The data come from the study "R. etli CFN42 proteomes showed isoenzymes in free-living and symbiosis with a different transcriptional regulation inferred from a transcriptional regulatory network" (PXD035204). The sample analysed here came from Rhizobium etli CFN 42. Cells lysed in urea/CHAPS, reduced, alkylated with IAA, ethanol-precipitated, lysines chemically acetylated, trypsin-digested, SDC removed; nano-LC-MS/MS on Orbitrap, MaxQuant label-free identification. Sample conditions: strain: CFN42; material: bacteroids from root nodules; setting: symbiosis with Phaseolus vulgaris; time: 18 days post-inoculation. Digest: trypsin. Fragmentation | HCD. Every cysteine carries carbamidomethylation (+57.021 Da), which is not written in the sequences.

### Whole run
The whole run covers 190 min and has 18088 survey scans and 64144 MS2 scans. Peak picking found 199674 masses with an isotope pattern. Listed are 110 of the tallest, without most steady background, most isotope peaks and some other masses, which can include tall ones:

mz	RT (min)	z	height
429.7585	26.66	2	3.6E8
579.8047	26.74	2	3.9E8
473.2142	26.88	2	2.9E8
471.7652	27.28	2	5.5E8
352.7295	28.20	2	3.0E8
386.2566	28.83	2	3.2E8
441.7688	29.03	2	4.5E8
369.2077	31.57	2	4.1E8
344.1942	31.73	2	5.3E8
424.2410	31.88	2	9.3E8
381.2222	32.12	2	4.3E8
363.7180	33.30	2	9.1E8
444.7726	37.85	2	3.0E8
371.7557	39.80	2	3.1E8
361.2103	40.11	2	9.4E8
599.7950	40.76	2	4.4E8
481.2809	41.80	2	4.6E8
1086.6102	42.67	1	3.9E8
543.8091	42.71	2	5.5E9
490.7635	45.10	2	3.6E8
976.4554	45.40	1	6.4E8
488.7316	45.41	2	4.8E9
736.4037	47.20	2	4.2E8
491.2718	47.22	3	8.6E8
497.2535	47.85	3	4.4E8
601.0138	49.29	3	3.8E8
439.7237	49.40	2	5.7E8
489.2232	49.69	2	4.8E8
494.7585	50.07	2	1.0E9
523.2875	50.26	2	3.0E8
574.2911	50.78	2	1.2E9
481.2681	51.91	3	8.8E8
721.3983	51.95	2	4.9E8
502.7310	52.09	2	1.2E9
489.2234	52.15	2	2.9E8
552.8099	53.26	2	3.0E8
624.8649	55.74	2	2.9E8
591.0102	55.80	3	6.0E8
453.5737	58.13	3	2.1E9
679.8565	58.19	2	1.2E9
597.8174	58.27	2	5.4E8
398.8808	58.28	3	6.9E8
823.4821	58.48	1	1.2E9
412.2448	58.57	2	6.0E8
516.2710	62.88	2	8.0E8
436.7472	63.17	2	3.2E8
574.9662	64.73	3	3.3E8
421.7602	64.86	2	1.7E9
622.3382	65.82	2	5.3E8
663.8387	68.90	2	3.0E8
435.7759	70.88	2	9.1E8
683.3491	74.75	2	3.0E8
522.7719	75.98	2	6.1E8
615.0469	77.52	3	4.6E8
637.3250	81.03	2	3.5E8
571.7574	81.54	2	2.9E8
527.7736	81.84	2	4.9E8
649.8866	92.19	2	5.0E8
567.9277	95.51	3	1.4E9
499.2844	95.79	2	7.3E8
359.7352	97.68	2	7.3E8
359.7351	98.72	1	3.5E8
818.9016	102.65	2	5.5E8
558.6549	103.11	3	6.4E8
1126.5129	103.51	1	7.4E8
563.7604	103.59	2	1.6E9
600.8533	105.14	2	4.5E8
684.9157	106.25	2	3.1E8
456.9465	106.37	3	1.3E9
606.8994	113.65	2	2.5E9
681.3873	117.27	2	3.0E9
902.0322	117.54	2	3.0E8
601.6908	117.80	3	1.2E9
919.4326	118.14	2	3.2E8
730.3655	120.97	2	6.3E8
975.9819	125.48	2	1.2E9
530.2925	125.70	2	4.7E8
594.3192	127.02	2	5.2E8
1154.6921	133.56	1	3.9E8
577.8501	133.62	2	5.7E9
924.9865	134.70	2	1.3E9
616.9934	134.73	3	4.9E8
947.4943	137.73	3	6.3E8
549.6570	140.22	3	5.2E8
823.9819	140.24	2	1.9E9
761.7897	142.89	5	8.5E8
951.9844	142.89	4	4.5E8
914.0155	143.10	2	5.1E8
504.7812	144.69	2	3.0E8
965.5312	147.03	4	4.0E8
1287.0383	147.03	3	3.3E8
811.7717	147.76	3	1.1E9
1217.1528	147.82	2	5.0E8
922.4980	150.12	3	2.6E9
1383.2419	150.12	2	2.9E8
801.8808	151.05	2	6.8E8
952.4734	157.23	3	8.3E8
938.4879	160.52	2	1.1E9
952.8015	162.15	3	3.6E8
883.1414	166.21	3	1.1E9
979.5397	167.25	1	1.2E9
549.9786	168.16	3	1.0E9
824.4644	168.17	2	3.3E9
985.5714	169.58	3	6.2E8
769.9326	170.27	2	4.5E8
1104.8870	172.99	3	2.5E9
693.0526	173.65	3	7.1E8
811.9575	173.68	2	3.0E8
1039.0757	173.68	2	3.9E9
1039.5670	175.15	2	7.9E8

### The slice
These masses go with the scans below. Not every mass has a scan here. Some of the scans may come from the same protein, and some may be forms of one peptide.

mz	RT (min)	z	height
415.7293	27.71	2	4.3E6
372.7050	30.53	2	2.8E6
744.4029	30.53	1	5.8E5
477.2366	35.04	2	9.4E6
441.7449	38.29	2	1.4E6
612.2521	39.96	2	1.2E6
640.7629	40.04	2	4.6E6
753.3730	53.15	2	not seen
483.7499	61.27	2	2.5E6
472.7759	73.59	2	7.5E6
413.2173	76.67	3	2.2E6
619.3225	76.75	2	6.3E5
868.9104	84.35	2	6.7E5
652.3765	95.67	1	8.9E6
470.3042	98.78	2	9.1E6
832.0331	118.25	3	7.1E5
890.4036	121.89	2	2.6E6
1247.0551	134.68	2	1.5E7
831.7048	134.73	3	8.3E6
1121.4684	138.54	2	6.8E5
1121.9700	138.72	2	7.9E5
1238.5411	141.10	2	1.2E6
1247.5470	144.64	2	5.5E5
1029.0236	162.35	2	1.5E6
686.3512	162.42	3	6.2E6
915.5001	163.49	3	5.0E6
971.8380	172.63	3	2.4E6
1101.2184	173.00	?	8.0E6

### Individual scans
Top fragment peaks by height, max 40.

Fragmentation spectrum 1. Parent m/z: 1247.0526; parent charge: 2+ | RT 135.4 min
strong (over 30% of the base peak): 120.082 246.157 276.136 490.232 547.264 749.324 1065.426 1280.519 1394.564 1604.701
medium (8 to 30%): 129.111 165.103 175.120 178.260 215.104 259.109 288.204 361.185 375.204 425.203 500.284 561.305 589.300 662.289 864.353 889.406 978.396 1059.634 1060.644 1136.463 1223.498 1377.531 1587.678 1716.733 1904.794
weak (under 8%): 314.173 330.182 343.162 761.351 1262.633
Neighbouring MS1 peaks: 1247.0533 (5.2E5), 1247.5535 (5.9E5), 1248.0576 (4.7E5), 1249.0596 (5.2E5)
Top candidate: FQVDVGDQPLNGSASNDSDWDAR - 99%
Labelled peaks: 120.082 (imm F); 175.120 (y1); 215.104 (int(VD)); 246.157 (y2); 259.109 (b2-NH3); 276.136 (b2); 314.173 (int(VDV)); 343.162 (int(QVD)); 361.185 (y3); 375.204 (b3); 490.232 (b4); 547.264 (y4); 561.305 (a5); 589.300 (b5); 662.289 (y5); 749.324 (y6); 761.351 (b7); 864.353 (y7); 889.406 (b8); 978.396 (y8); 1065.426 (y9); 1136.463 (y10); 1223.498 (y11); 1280.519 (y12); 1377.531 (y13-NH3); 1394.564 (y13); 1587.678 (y15-NH3); 1604.701 (y15); 1904.794 (y18)

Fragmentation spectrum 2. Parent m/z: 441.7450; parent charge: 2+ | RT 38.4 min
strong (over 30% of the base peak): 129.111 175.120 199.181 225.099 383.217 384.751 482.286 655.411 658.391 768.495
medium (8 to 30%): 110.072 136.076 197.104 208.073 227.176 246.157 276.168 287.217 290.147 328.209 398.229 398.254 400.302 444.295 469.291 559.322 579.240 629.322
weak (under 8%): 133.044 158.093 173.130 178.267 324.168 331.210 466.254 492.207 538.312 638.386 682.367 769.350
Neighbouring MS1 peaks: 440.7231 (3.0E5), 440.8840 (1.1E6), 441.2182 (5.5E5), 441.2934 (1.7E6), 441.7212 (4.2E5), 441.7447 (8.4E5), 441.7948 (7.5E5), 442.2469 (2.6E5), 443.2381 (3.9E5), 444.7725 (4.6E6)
Top candidate: SHVDLGVR - 95%
Labelled peaks: 110.072 (imm H); 158.093 (y1-NH3); 175.120 (y1); 197.104 (a2); 225.099 (b2); 324.168 (b3); 331.210 (y3); 398.229 (y7++); 444.295 (y4); 559.322 (y5); 658.391 (y6)

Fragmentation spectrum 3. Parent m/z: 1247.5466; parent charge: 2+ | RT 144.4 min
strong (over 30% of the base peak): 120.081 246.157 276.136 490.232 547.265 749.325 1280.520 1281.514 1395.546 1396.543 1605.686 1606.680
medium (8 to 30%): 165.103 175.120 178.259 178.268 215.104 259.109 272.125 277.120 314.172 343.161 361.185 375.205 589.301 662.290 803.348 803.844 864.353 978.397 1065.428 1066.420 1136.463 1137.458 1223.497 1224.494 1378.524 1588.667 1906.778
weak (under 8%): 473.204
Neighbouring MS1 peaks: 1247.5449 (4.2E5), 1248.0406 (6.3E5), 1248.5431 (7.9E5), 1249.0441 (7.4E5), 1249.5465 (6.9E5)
Top candidate: FQVDVGDQPLN[Deamidated]GSASNDSDWDAR - 40% / none of these - 60%
Labelled peaks: 120.081 (imm F); 175.120 (y1); 215.104 (int(VD)); 246.157 (y2); 259.109 (b2-NH3); 272.125 (int(DVG)); 276.136 (b2); 314.172 (int(VDV)); 343.161 (int(QVD)); 361.185 (y3); 375.205 (b3); 473.204 (b4-NH3); 490.232 (b4); 547.265 (y4); 589.301 (b5); 662.290 (y5); 749.325 (y6); 803.348 (y15++); 803.844 (y15++ isotope); 864.353 (y7); 978.397 (y8); 1065.428 (y9); 1136.463 (y10); 1137.458 (y10 isotope); 1223.497 (y11); 1224.494 (y11 isotope); 1280.520 (y12); 1281.514 (y12 isotope); 1378.524 (y13-NH3); 1395.546 (y13); 1396.543 (y13 isotope); 1588.667 (y15-NH3); 1605.686 (y15); 1606.680 (y15 isotope)

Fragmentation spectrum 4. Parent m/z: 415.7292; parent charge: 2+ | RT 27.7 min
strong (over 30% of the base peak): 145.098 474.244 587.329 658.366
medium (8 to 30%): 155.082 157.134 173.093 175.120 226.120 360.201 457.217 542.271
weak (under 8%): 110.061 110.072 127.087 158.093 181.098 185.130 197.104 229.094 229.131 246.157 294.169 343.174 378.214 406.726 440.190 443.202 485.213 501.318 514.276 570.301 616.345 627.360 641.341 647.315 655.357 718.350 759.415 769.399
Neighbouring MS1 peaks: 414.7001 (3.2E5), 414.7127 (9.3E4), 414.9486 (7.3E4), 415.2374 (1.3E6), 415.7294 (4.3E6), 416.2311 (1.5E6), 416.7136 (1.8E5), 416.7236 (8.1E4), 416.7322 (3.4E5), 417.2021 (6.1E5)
Top candidate: ATAINNAR - 99%
Labelled peaks: 145.098 (a2); 155.082 (b2-H2O); 157.134 (int(AI-CO)); 158.093 (y1-NH3); 173.093 (b2); 175.120 (y1); 185.130 (int(AI)); 226.120 (b3-H2O); 229.094 (int(NN)); 229.131 (y2-NH3); 246.157 (y2); 294.169 (y5++); 343.174 (y3-NH3); 360.201 (y3); 406.726 (precursor-H2O++); 457.217 (y4-NH3); 474.244 (y4); 570.301 (y5-NH3); 587.329 (y5); 641.341 (y6-NH3); 658.366 (y6); 759.415 (y7)
Another precursor seems to contribute: GRDNVIR, 2+, precursor 415.24. Ions: 443.202 (b4); 501.318 (y4); 542.271 (b5); 616.345 (y5); 655.357 (b6)

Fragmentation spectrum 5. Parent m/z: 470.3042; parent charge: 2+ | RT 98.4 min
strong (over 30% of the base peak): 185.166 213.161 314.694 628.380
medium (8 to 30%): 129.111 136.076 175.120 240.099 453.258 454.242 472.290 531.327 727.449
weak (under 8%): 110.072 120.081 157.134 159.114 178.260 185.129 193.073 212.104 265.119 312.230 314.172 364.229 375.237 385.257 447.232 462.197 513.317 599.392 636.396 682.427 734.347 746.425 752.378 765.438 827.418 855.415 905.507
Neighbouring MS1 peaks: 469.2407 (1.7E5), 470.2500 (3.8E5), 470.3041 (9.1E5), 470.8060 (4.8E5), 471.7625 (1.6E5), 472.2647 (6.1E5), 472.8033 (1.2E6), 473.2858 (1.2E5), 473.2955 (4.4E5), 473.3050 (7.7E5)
Top candidate: LVVPGVTVR - 99%
Labelled peaks: 175.120 (y1); 185.166 (a2); 213.161 (b2); 312.230 (b3); 314.694 (y6++); 364.229 (y7++); 375.237 (y3); 513.317 (y5-H2O); 531.327 (y5); 628.380 (y6); 727.449 (y7)

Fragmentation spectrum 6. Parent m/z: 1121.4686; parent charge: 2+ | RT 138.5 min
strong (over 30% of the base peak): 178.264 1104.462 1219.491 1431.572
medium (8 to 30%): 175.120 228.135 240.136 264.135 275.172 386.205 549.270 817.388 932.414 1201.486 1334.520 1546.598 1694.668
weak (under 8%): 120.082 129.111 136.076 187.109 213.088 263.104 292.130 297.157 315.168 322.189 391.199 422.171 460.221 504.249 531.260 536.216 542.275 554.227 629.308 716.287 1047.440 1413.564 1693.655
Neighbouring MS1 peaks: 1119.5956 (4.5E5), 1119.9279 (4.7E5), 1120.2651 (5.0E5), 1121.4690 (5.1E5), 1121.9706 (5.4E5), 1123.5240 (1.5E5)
Top candidate: ASVQYFDPDN[Deamidated]GDDSTSGYFR - 99%
Labelled peaks: 120.082 (imm F); 136.076 (imm Y); 175.120 (y1); 187.109 (int(SV)); 213.088 (int(DP)); 228.135 (int(VQ)); 240.136 (b3-H2O); 263.104 (int(FD)); 264.135 (int(QY-CO)); 292.130 (int(QY)); 297.157 (int(SVQ-H2O)); 315.168 (int(SVQ)); 322.189 (y2); 386.205 (b4); 391.199 (int(VQY)); 531.260 (b5-H2O); 542.275 (y4); 549.270 (b5); 554.227 (int(QYFD)); 629.308 (y5); 716.287 (y13++); 817.388 (y7); 932.414 (y8); 1047.440 (y9); 1104.462 (y10); 1201.486 (y11-H2O); 1219.491 (y11); 1334.520 (y12); 1413.564 (y13-H2O); 1431.572 (y13); 1546.598 (y14); 1693.655 (y15); 1694.668 (y15 isotope)

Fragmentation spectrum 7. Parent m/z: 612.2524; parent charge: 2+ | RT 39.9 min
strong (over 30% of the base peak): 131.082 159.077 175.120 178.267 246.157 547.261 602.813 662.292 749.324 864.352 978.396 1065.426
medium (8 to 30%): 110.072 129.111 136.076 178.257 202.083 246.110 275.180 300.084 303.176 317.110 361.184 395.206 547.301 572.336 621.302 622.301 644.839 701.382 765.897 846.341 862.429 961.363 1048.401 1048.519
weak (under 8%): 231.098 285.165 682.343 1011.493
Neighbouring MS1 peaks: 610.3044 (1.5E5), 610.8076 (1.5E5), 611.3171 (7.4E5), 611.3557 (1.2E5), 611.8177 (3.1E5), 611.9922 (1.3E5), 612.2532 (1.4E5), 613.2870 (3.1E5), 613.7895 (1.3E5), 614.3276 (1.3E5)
Compared with scan 1, the neutral mass is about 1269.60 Da lighter. Shared peaks include that scan's y2, y3, y4, y5, y6, y7, y8 and y9.
Top candidate: SASNDSDWDAR - 99%
Labelled peaks: 131.082 (a2); 159.077 (b2); 175.120 (y1); 202.083 (int(SN)); 246.110 (b3); 246.157 (y2); 317.110 (int(SND)); 361.184 (y3); 547.261 (y4); 662.292 (y5); 749.324 (y6); 846.341 (y7-H2O); 864.352 (y7); 961.363 (y8-NH3); 978.396 (y8); 1048.401 (y9-NH3); 1065.426 (y9)

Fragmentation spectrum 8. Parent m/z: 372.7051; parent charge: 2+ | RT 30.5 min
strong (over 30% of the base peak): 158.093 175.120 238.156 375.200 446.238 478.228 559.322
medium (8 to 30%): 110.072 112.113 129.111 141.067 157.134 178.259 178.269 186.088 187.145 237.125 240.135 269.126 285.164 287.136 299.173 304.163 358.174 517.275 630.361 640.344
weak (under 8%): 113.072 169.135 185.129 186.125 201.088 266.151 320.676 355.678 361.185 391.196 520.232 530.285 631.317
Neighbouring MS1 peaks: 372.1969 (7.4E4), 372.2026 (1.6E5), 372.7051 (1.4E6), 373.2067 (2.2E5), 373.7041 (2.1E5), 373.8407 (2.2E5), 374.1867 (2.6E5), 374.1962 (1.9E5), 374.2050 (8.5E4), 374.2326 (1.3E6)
Top candidate: NALAAER - 99%
Labelled peaks: 157.134 (int(AL-CO)); 158.093 (a2); 175.120 (y1); 185.129 (int(AL)); 186.088 (b2); 201.088 (int(AE)); 287.136 (y2-NH3); 299.173 (b3); 304.163 (y2); 358.174 (y3-NH3); 375.200 (y3); 446.238 (y4); 559.322 (y5); 630.361 (y6)

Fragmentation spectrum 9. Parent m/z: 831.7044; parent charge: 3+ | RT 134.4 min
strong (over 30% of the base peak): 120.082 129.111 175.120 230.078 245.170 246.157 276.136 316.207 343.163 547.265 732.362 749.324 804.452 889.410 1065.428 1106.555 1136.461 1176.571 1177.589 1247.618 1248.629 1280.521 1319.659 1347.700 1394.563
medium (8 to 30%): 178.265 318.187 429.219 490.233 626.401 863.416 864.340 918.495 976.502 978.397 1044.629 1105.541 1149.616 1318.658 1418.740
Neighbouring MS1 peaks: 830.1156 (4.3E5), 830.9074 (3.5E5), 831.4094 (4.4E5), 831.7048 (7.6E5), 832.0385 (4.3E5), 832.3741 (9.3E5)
The same neutral mass as scan 1, in a different charge state. The peaks in common include that scan's y2, y4, y6, y8, y9, y10, y12 and y13.
Top candidate: FQVDVGDQPLNGSASNDSDWDAR - 99%
Labelled peaks: 120.082 (imm F); 175.120 (y1); 246.157 (y2); 276.136 (b2); 343.163 (int(QVD)); 490.233 (b4); 547.265 (y4); 749.324 (y6); 889.410 (b8); 978.397 (y8); 1065.428 (y9); 1136.461 (y10); 1280.521 (y12); 1394.563 (y13)

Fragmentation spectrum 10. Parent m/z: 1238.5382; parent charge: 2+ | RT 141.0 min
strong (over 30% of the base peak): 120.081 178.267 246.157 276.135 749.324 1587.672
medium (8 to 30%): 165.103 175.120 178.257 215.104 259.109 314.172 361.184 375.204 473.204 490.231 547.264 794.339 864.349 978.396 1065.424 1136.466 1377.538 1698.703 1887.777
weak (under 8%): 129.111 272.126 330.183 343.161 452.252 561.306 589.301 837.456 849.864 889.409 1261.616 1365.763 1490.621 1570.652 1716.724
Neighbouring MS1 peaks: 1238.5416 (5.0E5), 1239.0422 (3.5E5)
Against scan 1, the neutral mass is about 17.03 Da lighter. Shared peaks include that scan's y2, y3, y4, y6, y7, y8, y9 and y10. Shifted by that mass: scan 1's y13 to 1377.538, y15 to 1587.672, y18 to 1887.777.
Top candidate: FQVDVGDQPLN[Ammonia-loss]GSASNDSDWDAR - 70% / none of these - 30%
Labelled peaks: 120.081 (imm F); 175.120 (y1); 215.104 (int(VD)); 246.157 (y2); 259.109 (b2-NH3); 272.126 (int(DVG)); 276.135 (b2); 314.172 (int(VDV)); 343.161 (int(QVD)); 361.184 (y3); 375.204 (b3); 473.204 (b4-NH3); 490.231 (b4); 547.264 (y4); 561.306 (a5); 589.301 (b5); 749.324 (y6); 794.339 (y15++); 849.864 (y16-NH3++); 864.349 (y7); 889.409 (b8); 978.396 (y8); 1065.424 (y9); 1136.466 (y10); 1377.538 (y13); 1490.621 (y14); 1570.652 (y15-NH3); 1587.672 (y15); 1698.703 (y16-NH3); 1887.777 (y18)

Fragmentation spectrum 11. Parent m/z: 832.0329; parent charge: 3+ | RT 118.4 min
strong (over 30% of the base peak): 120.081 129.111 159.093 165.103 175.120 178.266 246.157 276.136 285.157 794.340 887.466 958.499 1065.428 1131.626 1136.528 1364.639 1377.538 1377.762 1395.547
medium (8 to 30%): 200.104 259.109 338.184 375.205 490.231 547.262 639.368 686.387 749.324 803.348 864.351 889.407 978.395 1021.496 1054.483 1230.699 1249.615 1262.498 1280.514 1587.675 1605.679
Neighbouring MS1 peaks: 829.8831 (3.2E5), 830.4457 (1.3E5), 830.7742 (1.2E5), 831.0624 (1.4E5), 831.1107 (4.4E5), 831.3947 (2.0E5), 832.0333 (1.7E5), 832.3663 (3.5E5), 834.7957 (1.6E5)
Relative to scan 9, the neutral mass is about 0.99 Da heavier. The peaks in common include that scan's b8, y1, y2, y4, y6, y8, y9 and y12. Moved by the same mass: that scan's y13 to 1395.547.
Top candidate: FQVDVGDQPLN[Deamidated]GSASNDSDWDAR - 98%
Labelled peaks: 120.081 (imm F); 159.093 (imm W); 175.120 (y1); 246.157 (y2); 259.109 (b2-NH3); 276.136 (b2); 375.205 (b3); 490.231 (b4); 547.262 (y4); 749.324 (y6); 794.340 (y15-H2O++); 803.348 (y15++); 864.351 (y7); 889.407 (b8); 978.395 (y8); 1065.428 (y9); 1262.498 (y12-H2O); 1280.514 (y12); 1377.538 (y13-H2O); 1395.547 (y13); 1587.675 (y15-H2O); 1605.679 (y15)

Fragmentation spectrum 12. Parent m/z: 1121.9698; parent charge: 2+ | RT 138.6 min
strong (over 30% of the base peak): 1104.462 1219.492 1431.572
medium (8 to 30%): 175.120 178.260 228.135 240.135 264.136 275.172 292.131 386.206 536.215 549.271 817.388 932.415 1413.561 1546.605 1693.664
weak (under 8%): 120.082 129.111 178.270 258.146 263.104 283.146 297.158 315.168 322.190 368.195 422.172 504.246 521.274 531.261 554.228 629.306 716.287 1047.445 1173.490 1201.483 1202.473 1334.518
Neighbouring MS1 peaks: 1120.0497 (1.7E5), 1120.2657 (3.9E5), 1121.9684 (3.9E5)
Top candidate: ASVQYFDPDN[Deamidated]GDDSTSGYFR at M+1 - 90%
Labelled peaks: 120.082 (imm F); 175.120 (y1); 228.135 (int(VQ)); 240.135 (b3-H2O); 258.146 (b3); 263.104 (int(FD)); 264.136 (int(QY-CO)); 292.131 (int(QY)); 297.158 (int(SVQ-H2O)); 315.168 (int(SVQ)); 322.190 (y2); 368.195 (b4-H2O); 386.206 (b4); 521.274 (a5); 531.261 (b5-H2O); 549.271 (b5); 554.228 (int(QYFD)); 629.306 (y5); 716.287 (y13++); 817.388 (y7); 932.415 (y8); 1047.445 (y9); 1104.462 (y10); 1201.483 (y11-H2O); 1202.473 (y11-NH3); 1219.492 (y11); 1334.518 (y12); 1413.561 (y13-H2O); 1431.572 (y13); 1546.605 (y14); 1693.664 (y15)

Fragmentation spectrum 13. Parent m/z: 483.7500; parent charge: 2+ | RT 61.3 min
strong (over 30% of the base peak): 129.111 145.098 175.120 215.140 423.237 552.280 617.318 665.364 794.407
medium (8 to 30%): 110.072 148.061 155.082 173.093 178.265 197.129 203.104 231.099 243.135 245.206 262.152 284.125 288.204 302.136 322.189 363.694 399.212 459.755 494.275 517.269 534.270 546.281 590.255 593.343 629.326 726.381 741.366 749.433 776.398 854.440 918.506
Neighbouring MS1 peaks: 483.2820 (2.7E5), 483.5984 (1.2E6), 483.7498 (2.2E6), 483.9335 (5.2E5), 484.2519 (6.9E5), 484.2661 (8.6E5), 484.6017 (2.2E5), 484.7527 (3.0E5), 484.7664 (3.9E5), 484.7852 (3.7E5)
Top candidate: ATEIETFR - 99%
Labelled peaks: 145.098 (a2); 155.082 (b2-H2O); 173.093 (b2); 175.120 (y1); 203.104 (int(TE-CO)); 215.140 (int(EI-CO)); 231.099 (int(TE)); 243.135 (int(EI)); 284.125 (b3-H2O); 302.136 (b3); 322.189 (y2); 423.237 (y3); 534.270 (y4-H2O); 552.280 (y4); 665.364 (y5); 776.398 (y6-H2O); 794.407 (y6)

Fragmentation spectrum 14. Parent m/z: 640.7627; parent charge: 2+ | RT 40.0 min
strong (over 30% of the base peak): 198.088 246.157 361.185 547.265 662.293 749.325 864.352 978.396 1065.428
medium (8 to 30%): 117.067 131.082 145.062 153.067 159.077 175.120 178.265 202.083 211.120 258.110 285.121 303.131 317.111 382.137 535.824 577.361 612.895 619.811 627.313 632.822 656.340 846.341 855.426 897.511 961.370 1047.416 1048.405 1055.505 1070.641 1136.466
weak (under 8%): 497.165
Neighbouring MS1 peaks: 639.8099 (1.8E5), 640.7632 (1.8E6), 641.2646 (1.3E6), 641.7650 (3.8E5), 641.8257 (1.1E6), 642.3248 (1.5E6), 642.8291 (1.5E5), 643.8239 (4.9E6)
Relative to scan 7, this peptide measures about 57.02 Da heavier. The peaks in common include that scan's y2, y3, y4, y5, y6, y7, y8 and y9. Shifted by that mass: that scan's b3 to 303.131 (b4 here).
Top candidate: GSASNDSDWDAR - 99%
Labelled peaks: 117.067 (a2); 131.082 (int(SA-CO)); 145.062 (b2); 159.077 (int(SA)); 175.120 (y1); 198.088 (b3-H2O); 202.083 (int(SN)); 246.157 (y2); 285.121 (b4-H2O); 303.131 (b4); 317.111 (int(SND)); 361.185 (y3); 547.265 (y4); 662.293 (y5); 749.325 (y6); 846.341 (y7-H2O); 864.352 (y7); 961.370 (y8-NH3); 978.396 (y8); 1047.416 (y9-H2O); 1048.405 (y9-NH3); 1065.428 (y9); 1136.466 (y10)

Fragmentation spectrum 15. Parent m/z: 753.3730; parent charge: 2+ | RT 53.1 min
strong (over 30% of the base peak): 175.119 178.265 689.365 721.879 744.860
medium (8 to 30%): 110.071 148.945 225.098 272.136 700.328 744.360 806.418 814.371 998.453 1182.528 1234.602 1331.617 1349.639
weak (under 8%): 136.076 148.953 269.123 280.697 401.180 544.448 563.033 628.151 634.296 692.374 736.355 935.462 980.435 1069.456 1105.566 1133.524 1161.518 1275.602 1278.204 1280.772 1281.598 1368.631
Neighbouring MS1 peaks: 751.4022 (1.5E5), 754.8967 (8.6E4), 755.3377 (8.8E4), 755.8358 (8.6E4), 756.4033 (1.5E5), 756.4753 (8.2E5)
Top candidate: RDEAVENPSYIGR - 99%
Labelled peaks: 136.076 (imm Y); 175.119 (y1); 272.136 (b2); 401.180 (b3); 692.374 (y6); 700.328 (b6); 744.860 (precursor-NH3++); 806.418 (y7); 814.371 (b7); 935.462 (y8); 998.453 (b9); 1105.566 (y10); 1133.524 (a10); 1161.518 (b10); 1234.602 (y11); 1331.617 (b12); 1349.639 (y12)

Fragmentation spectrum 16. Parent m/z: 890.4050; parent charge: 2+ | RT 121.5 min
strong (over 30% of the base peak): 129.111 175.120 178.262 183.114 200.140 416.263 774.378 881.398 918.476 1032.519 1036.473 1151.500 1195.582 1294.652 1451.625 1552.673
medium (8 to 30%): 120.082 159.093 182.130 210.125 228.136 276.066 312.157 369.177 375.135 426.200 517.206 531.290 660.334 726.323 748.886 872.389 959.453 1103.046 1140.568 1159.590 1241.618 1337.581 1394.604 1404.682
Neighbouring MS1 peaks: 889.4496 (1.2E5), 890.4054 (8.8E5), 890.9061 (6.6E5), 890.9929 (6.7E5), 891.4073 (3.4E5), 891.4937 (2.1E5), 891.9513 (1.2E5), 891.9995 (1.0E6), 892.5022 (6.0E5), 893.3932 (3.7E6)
Top candidate: QVTGGWDFDNEDGAIR - 99%
Labelled peaks: 120.082 (imm F); 159.093 (imm W); 175.120 (y1); 200.140 (a2); 210.125 (b2-H2O); 228.136 (b2); 312.157 (b3-NH3); 369.177 (b4-NH3); 416.263 (y4); 426.200 (b5-NH3); 531.290 (y5); 660.334 (y6); 726.323 (y13++); 774.378 (y7); 881.398 (precursor-H2O++); 1036.473 (y9); 1151.500 (y10); 1337.581 (y11); 1394.604 (y12); 1451.625 (y13); 1552.673 (y14)

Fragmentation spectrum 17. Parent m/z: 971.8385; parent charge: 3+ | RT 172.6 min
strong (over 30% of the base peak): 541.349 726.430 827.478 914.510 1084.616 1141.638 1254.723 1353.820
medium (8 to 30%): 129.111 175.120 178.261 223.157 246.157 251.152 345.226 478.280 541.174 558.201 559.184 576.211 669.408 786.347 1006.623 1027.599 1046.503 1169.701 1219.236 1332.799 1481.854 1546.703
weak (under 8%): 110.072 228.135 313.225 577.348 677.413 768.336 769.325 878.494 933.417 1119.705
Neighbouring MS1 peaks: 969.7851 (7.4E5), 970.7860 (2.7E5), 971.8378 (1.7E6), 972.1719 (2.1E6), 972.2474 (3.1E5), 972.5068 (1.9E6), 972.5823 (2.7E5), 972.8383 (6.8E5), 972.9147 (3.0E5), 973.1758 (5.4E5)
Top candidate: MGNDGTPIFLSNNAGGILGGISTGQPVVAR - 99%
Labelled peaks: 175.120 (y1); 228.135 (int(GGI)); 246.157 (y2); 345.226 (y3); 541.349 (y5); 558.201 (b6-H2O); 559.184 (b6-NH3); 576.211 (b6); 669.408 (y6); 726.430 (y7); 768.336 (b8-H2O); 769.325 (b8-NH3); 786.347 (b8); 827.478 (y8); 914.510 (y9); 933.417 (b9); 1027.599 (y10); 1046.503 (b10); 1084.616 (y11); 1141.638 (y12); 1254.723 (y13); 1481.854 (y16); 1546.703 (b16)

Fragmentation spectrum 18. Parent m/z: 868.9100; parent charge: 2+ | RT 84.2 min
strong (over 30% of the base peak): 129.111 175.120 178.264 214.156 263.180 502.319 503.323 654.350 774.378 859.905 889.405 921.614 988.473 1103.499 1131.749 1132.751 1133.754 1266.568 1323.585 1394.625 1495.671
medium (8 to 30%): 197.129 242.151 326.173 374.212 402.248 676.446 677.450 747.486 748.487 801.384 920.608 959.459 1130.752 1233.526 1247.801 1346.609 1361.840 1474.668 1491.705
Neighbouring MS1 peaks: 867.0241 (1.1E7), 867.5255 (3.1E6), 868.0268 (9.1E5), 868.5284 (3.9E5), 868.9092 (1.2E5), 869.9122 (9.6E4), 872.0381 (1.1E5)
Top candidate: QITAGYDVDNEEGAVR - 99%
Labelled peaks: 175.120 (y1); 214.156 (a2); 242.151 (b2); 326.173 (b3-NH3); 402.248 (y4); 774.378 (y7); 859.905 (precursor-H2O++); 889.405 (y8); 988.473 (y9); 1103.499 (y10); 1266.568 (y11); 1323.585 (y12); 1394.625 (y13); 1495.671 (y14)

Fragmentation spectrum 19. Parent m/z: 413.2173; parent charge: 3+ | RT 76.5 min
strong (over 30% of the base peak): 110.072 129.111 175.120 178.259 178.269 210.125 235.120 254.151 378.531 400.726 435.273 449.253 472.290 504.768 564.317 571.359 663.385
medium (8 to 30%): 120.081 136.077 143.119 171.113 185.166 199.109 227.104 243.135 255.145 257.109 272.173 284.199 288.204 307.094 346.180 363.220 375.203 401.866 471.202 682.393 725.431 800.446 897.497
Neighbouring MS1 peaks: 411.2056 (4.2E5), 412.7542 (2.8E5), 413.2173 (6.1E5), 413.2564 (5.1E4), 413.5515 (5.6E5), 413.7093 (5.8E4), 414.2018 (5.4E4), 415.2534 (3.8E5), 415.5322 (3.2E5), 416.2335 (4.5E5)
Top candidate: NPEPHVEFLR - 99%
Labelled peaks: 110.072 (imm H); 120.081 (imm F); 175.120 (y1); 199.109 (int(PE-CO)); 227.104 (int(PE)); 235.120 (int(PH)); 288.204 (y2); 375.203 (y9+++); 400.726 (y6++); 435.273 (y3); 449.253 (y7++); 504.768 (y8-H2O++); 564.317 (y4); 663.385 (y5); 800.446 (y6); 897.497 (y7)

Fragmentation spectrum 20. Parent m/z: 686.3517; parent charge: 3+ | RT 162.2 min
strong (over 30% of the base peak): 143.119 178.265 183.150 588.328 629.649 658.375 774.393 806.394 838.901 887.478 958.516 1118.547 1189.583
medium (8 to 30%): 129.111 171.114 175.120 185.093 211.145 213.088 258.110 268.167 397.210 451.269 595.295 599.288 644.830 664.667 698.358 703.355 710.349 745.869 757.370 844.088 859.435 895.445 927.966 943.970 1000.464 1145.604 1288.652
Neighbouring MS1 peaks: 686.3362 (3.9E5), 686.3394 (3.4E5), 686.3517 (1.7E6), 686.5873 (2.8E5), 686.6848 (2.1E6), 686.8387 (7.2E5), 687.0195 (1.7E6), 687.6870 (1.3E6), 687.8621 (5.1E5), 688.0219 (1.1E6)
Top candidate: AVPIGEAMVACAIADHYLR - 99%
Labelled peaks: 143.119 (a2); 171.114 (b2); 175.120 (y1); 183.150 (int(PI-CO)); 211.145 (int(PI)); 258.110 (int(GEA)); 268.167 (b3); 397.210 (int(PIGE)); 451.269 (y3); 588.328 (y4); 595.295 (y10++); 599.288 (int(PIGEAM)); 629.649 (y17+++); 644.830 (y11++); 703.355 (y5); 710.349 (y12++); 745.869 (y13++); 757.370 (y6-NH3); 774.393 (y6); 838.901 (y15++); 887.478 (y7); 895.445 (y16++); 943.970 (y17++); 958.516 (y8); 1118.547 (y9); 1189.583 (y10); 1288.652 (y11)

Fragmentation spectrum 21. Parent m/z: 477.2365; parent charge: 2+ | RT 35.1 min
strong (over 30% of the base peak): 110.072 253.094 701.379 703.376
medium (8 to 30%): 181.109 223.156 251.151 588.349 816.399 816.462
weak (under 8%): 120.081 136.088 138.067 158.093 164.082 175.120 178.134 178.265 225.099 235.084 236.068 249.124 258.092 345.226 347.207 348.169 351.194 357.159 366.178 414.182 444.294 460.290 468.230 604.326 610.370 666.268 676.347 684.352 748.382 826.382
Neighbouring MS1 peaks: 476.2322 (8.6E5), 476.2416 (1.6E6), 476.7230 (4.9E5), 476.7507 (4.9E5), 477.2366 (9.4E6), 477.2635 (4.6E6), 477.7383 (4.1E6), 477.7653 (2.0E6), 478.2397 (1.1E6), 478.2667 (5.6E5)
Top candidate: HDPCVGIR - 99%
Labelled peaks: 110.072 (imm H); 158.093 (y1-NH3); 175.120 (y1); 225.099 (a2); 235.084 (b2-H2O); 253.094 (b2); 258.092 (int(PC)); 345.226 (y3); 351.194 (y6++); 357.159 (int(PCV)); 414.182 (int(PCVG)); 444.294 (y4); 468.230 (precursor-H2O++); 604.326 (y5); 666.268 (b6); 684.352 (y6-NH3); 701.379 (y6); 816.399 (y7)
Another precursor seems to contribute: HIDQLTAR, 2+, precursor 477.26. Ions: 251.151 (b2); 347.207 (y3); 366.178 (b3); 460.290 (y4); 588.349 (y5); 703.376 (y6); 816.462 (y7)

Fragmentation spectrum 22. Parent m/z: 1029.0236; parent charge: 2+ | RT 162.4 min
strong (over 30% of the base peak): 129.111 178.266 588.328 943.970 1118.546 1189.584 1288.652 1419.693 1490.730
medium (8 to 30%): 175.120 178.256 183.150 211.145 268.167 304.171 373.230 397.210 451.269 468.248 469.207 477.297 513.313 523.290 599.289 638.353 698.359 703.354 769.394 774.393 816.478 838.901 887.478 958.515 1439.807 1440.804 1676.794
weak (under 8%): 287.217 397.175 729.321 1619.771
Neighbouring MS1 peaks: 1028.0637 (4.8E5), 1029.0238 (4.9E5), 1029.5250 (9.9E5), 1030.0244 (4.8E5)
Same neutral mass as scan 20, in a different charge state and at about the same time. The peaks in common include scan 20's y6, y7, y8, y9, y10, y11, y15++ and y17++.
Top candidate: AVPIGEAMVACAIADHYLR - 99%
Labelled peaks: 175.120 (y1); 183.150 (int(PI-CO)); 211.145 (int(PI)); 268.167 (b3); 397.210 (int(PIGE)); 451.269 (y3); 468.248 (int(PIGEA)); 588.328 (y4); 599.289 (int(PIGEAM)); 638.353 (b7); 703.354 (y5); 769.394 (b8); 774.393 (y6); 838.901 (y15++); 887.478 (y7); 943.970 (y17++); 958.515 (y8); 1118.546 (y9); 1189.584 (y10); 1288.652 (y11); 1419.693 (y12); 1490.730 (y13); 1619.771 (y14); 1676.794 (y15)

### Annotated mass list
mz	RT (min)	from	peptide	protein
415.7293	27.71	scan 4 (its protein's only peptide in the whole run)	ATAINNAR	Hypothetical conserved protein (Q2K4V5) (rests on one peptide)
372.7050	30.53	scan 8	NALAAER	Probable mechanosensitive channel protein (Q2K774)
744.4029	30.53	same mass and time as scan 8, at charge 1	NALAAER	Probable mechanosensitive channel protein (Q2K774)
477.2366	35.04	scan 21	HDPCVGIR	aroC
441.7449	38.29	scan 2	SHVDLGVR	Probable mechanosensitive channel protein (Q2K774)
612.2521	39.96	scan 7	SASNDSDWDAR	ropAch2
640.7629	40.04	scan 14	GSASNDSDWDAR	ropAch2
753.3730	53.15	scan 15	RDEAVENPSYIGR	Probable mechanosensitive channel protein (Q2K774)
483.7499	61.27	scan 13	ATEIETFR	Probable mechanosensitive channel protein (Q2K774)
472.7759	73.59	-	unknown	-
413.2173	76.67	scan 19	NPEPHVEFLR	Probable mechanosensitive channel protein (Q2K774)
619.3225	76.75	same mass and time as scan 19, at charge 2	NPEPHVEFLR	Probable mechanosensitive channel protein (Q2K774)
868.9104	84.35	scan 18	QITAGYDVDNEEGAVR	a variant or close relative of ropAch2
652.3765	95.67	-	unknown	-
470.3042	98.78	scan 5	LVVPGVTVR	aroC
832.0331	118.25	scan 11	FQVDVGDQPLN[Deamidated]GSASNDSDWDAR	ropAch2
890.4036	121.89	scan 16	QVTGGWDFDNEDGAIR	ropAch2
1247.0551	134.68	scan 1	FQVDVGDQPLNGSASNDSDWDAR	ropAch2
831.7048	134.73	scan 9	FQVDVGDQPLNGSASNDSDWDAR	ropAch2
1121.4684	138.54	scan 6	ASVQYFDPDN[Deamidated]GDDSTSGYFR	ropAch2
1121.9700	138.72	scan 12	ASVQYFDPDN[Deamidated]GDDSTSGYFR at M+1	ropAch2
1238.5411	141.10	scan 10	FQVDVGDQPLN[Ammonia-loss]GSASNDSDWDAR (uncertain)	ropAch2, if the peptide is right
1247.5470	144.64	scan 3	FQVDVGDQPLN[Deamidated]GSASNDSDWDAR (only a guess)	ropAch2, if the peptide is right
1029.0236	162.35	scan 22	AVPIGEAMVACAIADHYLR	aroC
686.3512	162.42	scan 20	AVPIGEAMVACAIADHYLR	aroC
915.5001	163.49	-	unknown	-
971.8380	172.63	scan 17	MGNDGTPIFLSNNAGGILGGISTGQPVVAR	aroC
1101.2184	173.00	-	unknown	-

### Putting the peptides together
- Scans 1, 6, 7, 9, 11, 12, 14, 16 and 18: 6 peptides of Porin (ropAch2, Q2K7H2) or of its close relatives. Scans 3 and 10 may belong here too.
- Scans 2, 8, 13, 15 and 19: 5 peptides of Probable mechanosensitive channel protein (RHE_CH02537, Q2K774). These scans cover residues 150-156, 264-276, 592-599, 685-692 and 752-761 of its 856 residues.
- Scans 5, 17, 20, 21 and 22: 4 peptides of Chorismate synthase (aroC, Q2KBP0). These scans cover residues 149-157, 270-299 and 330-356 of its 365 residues.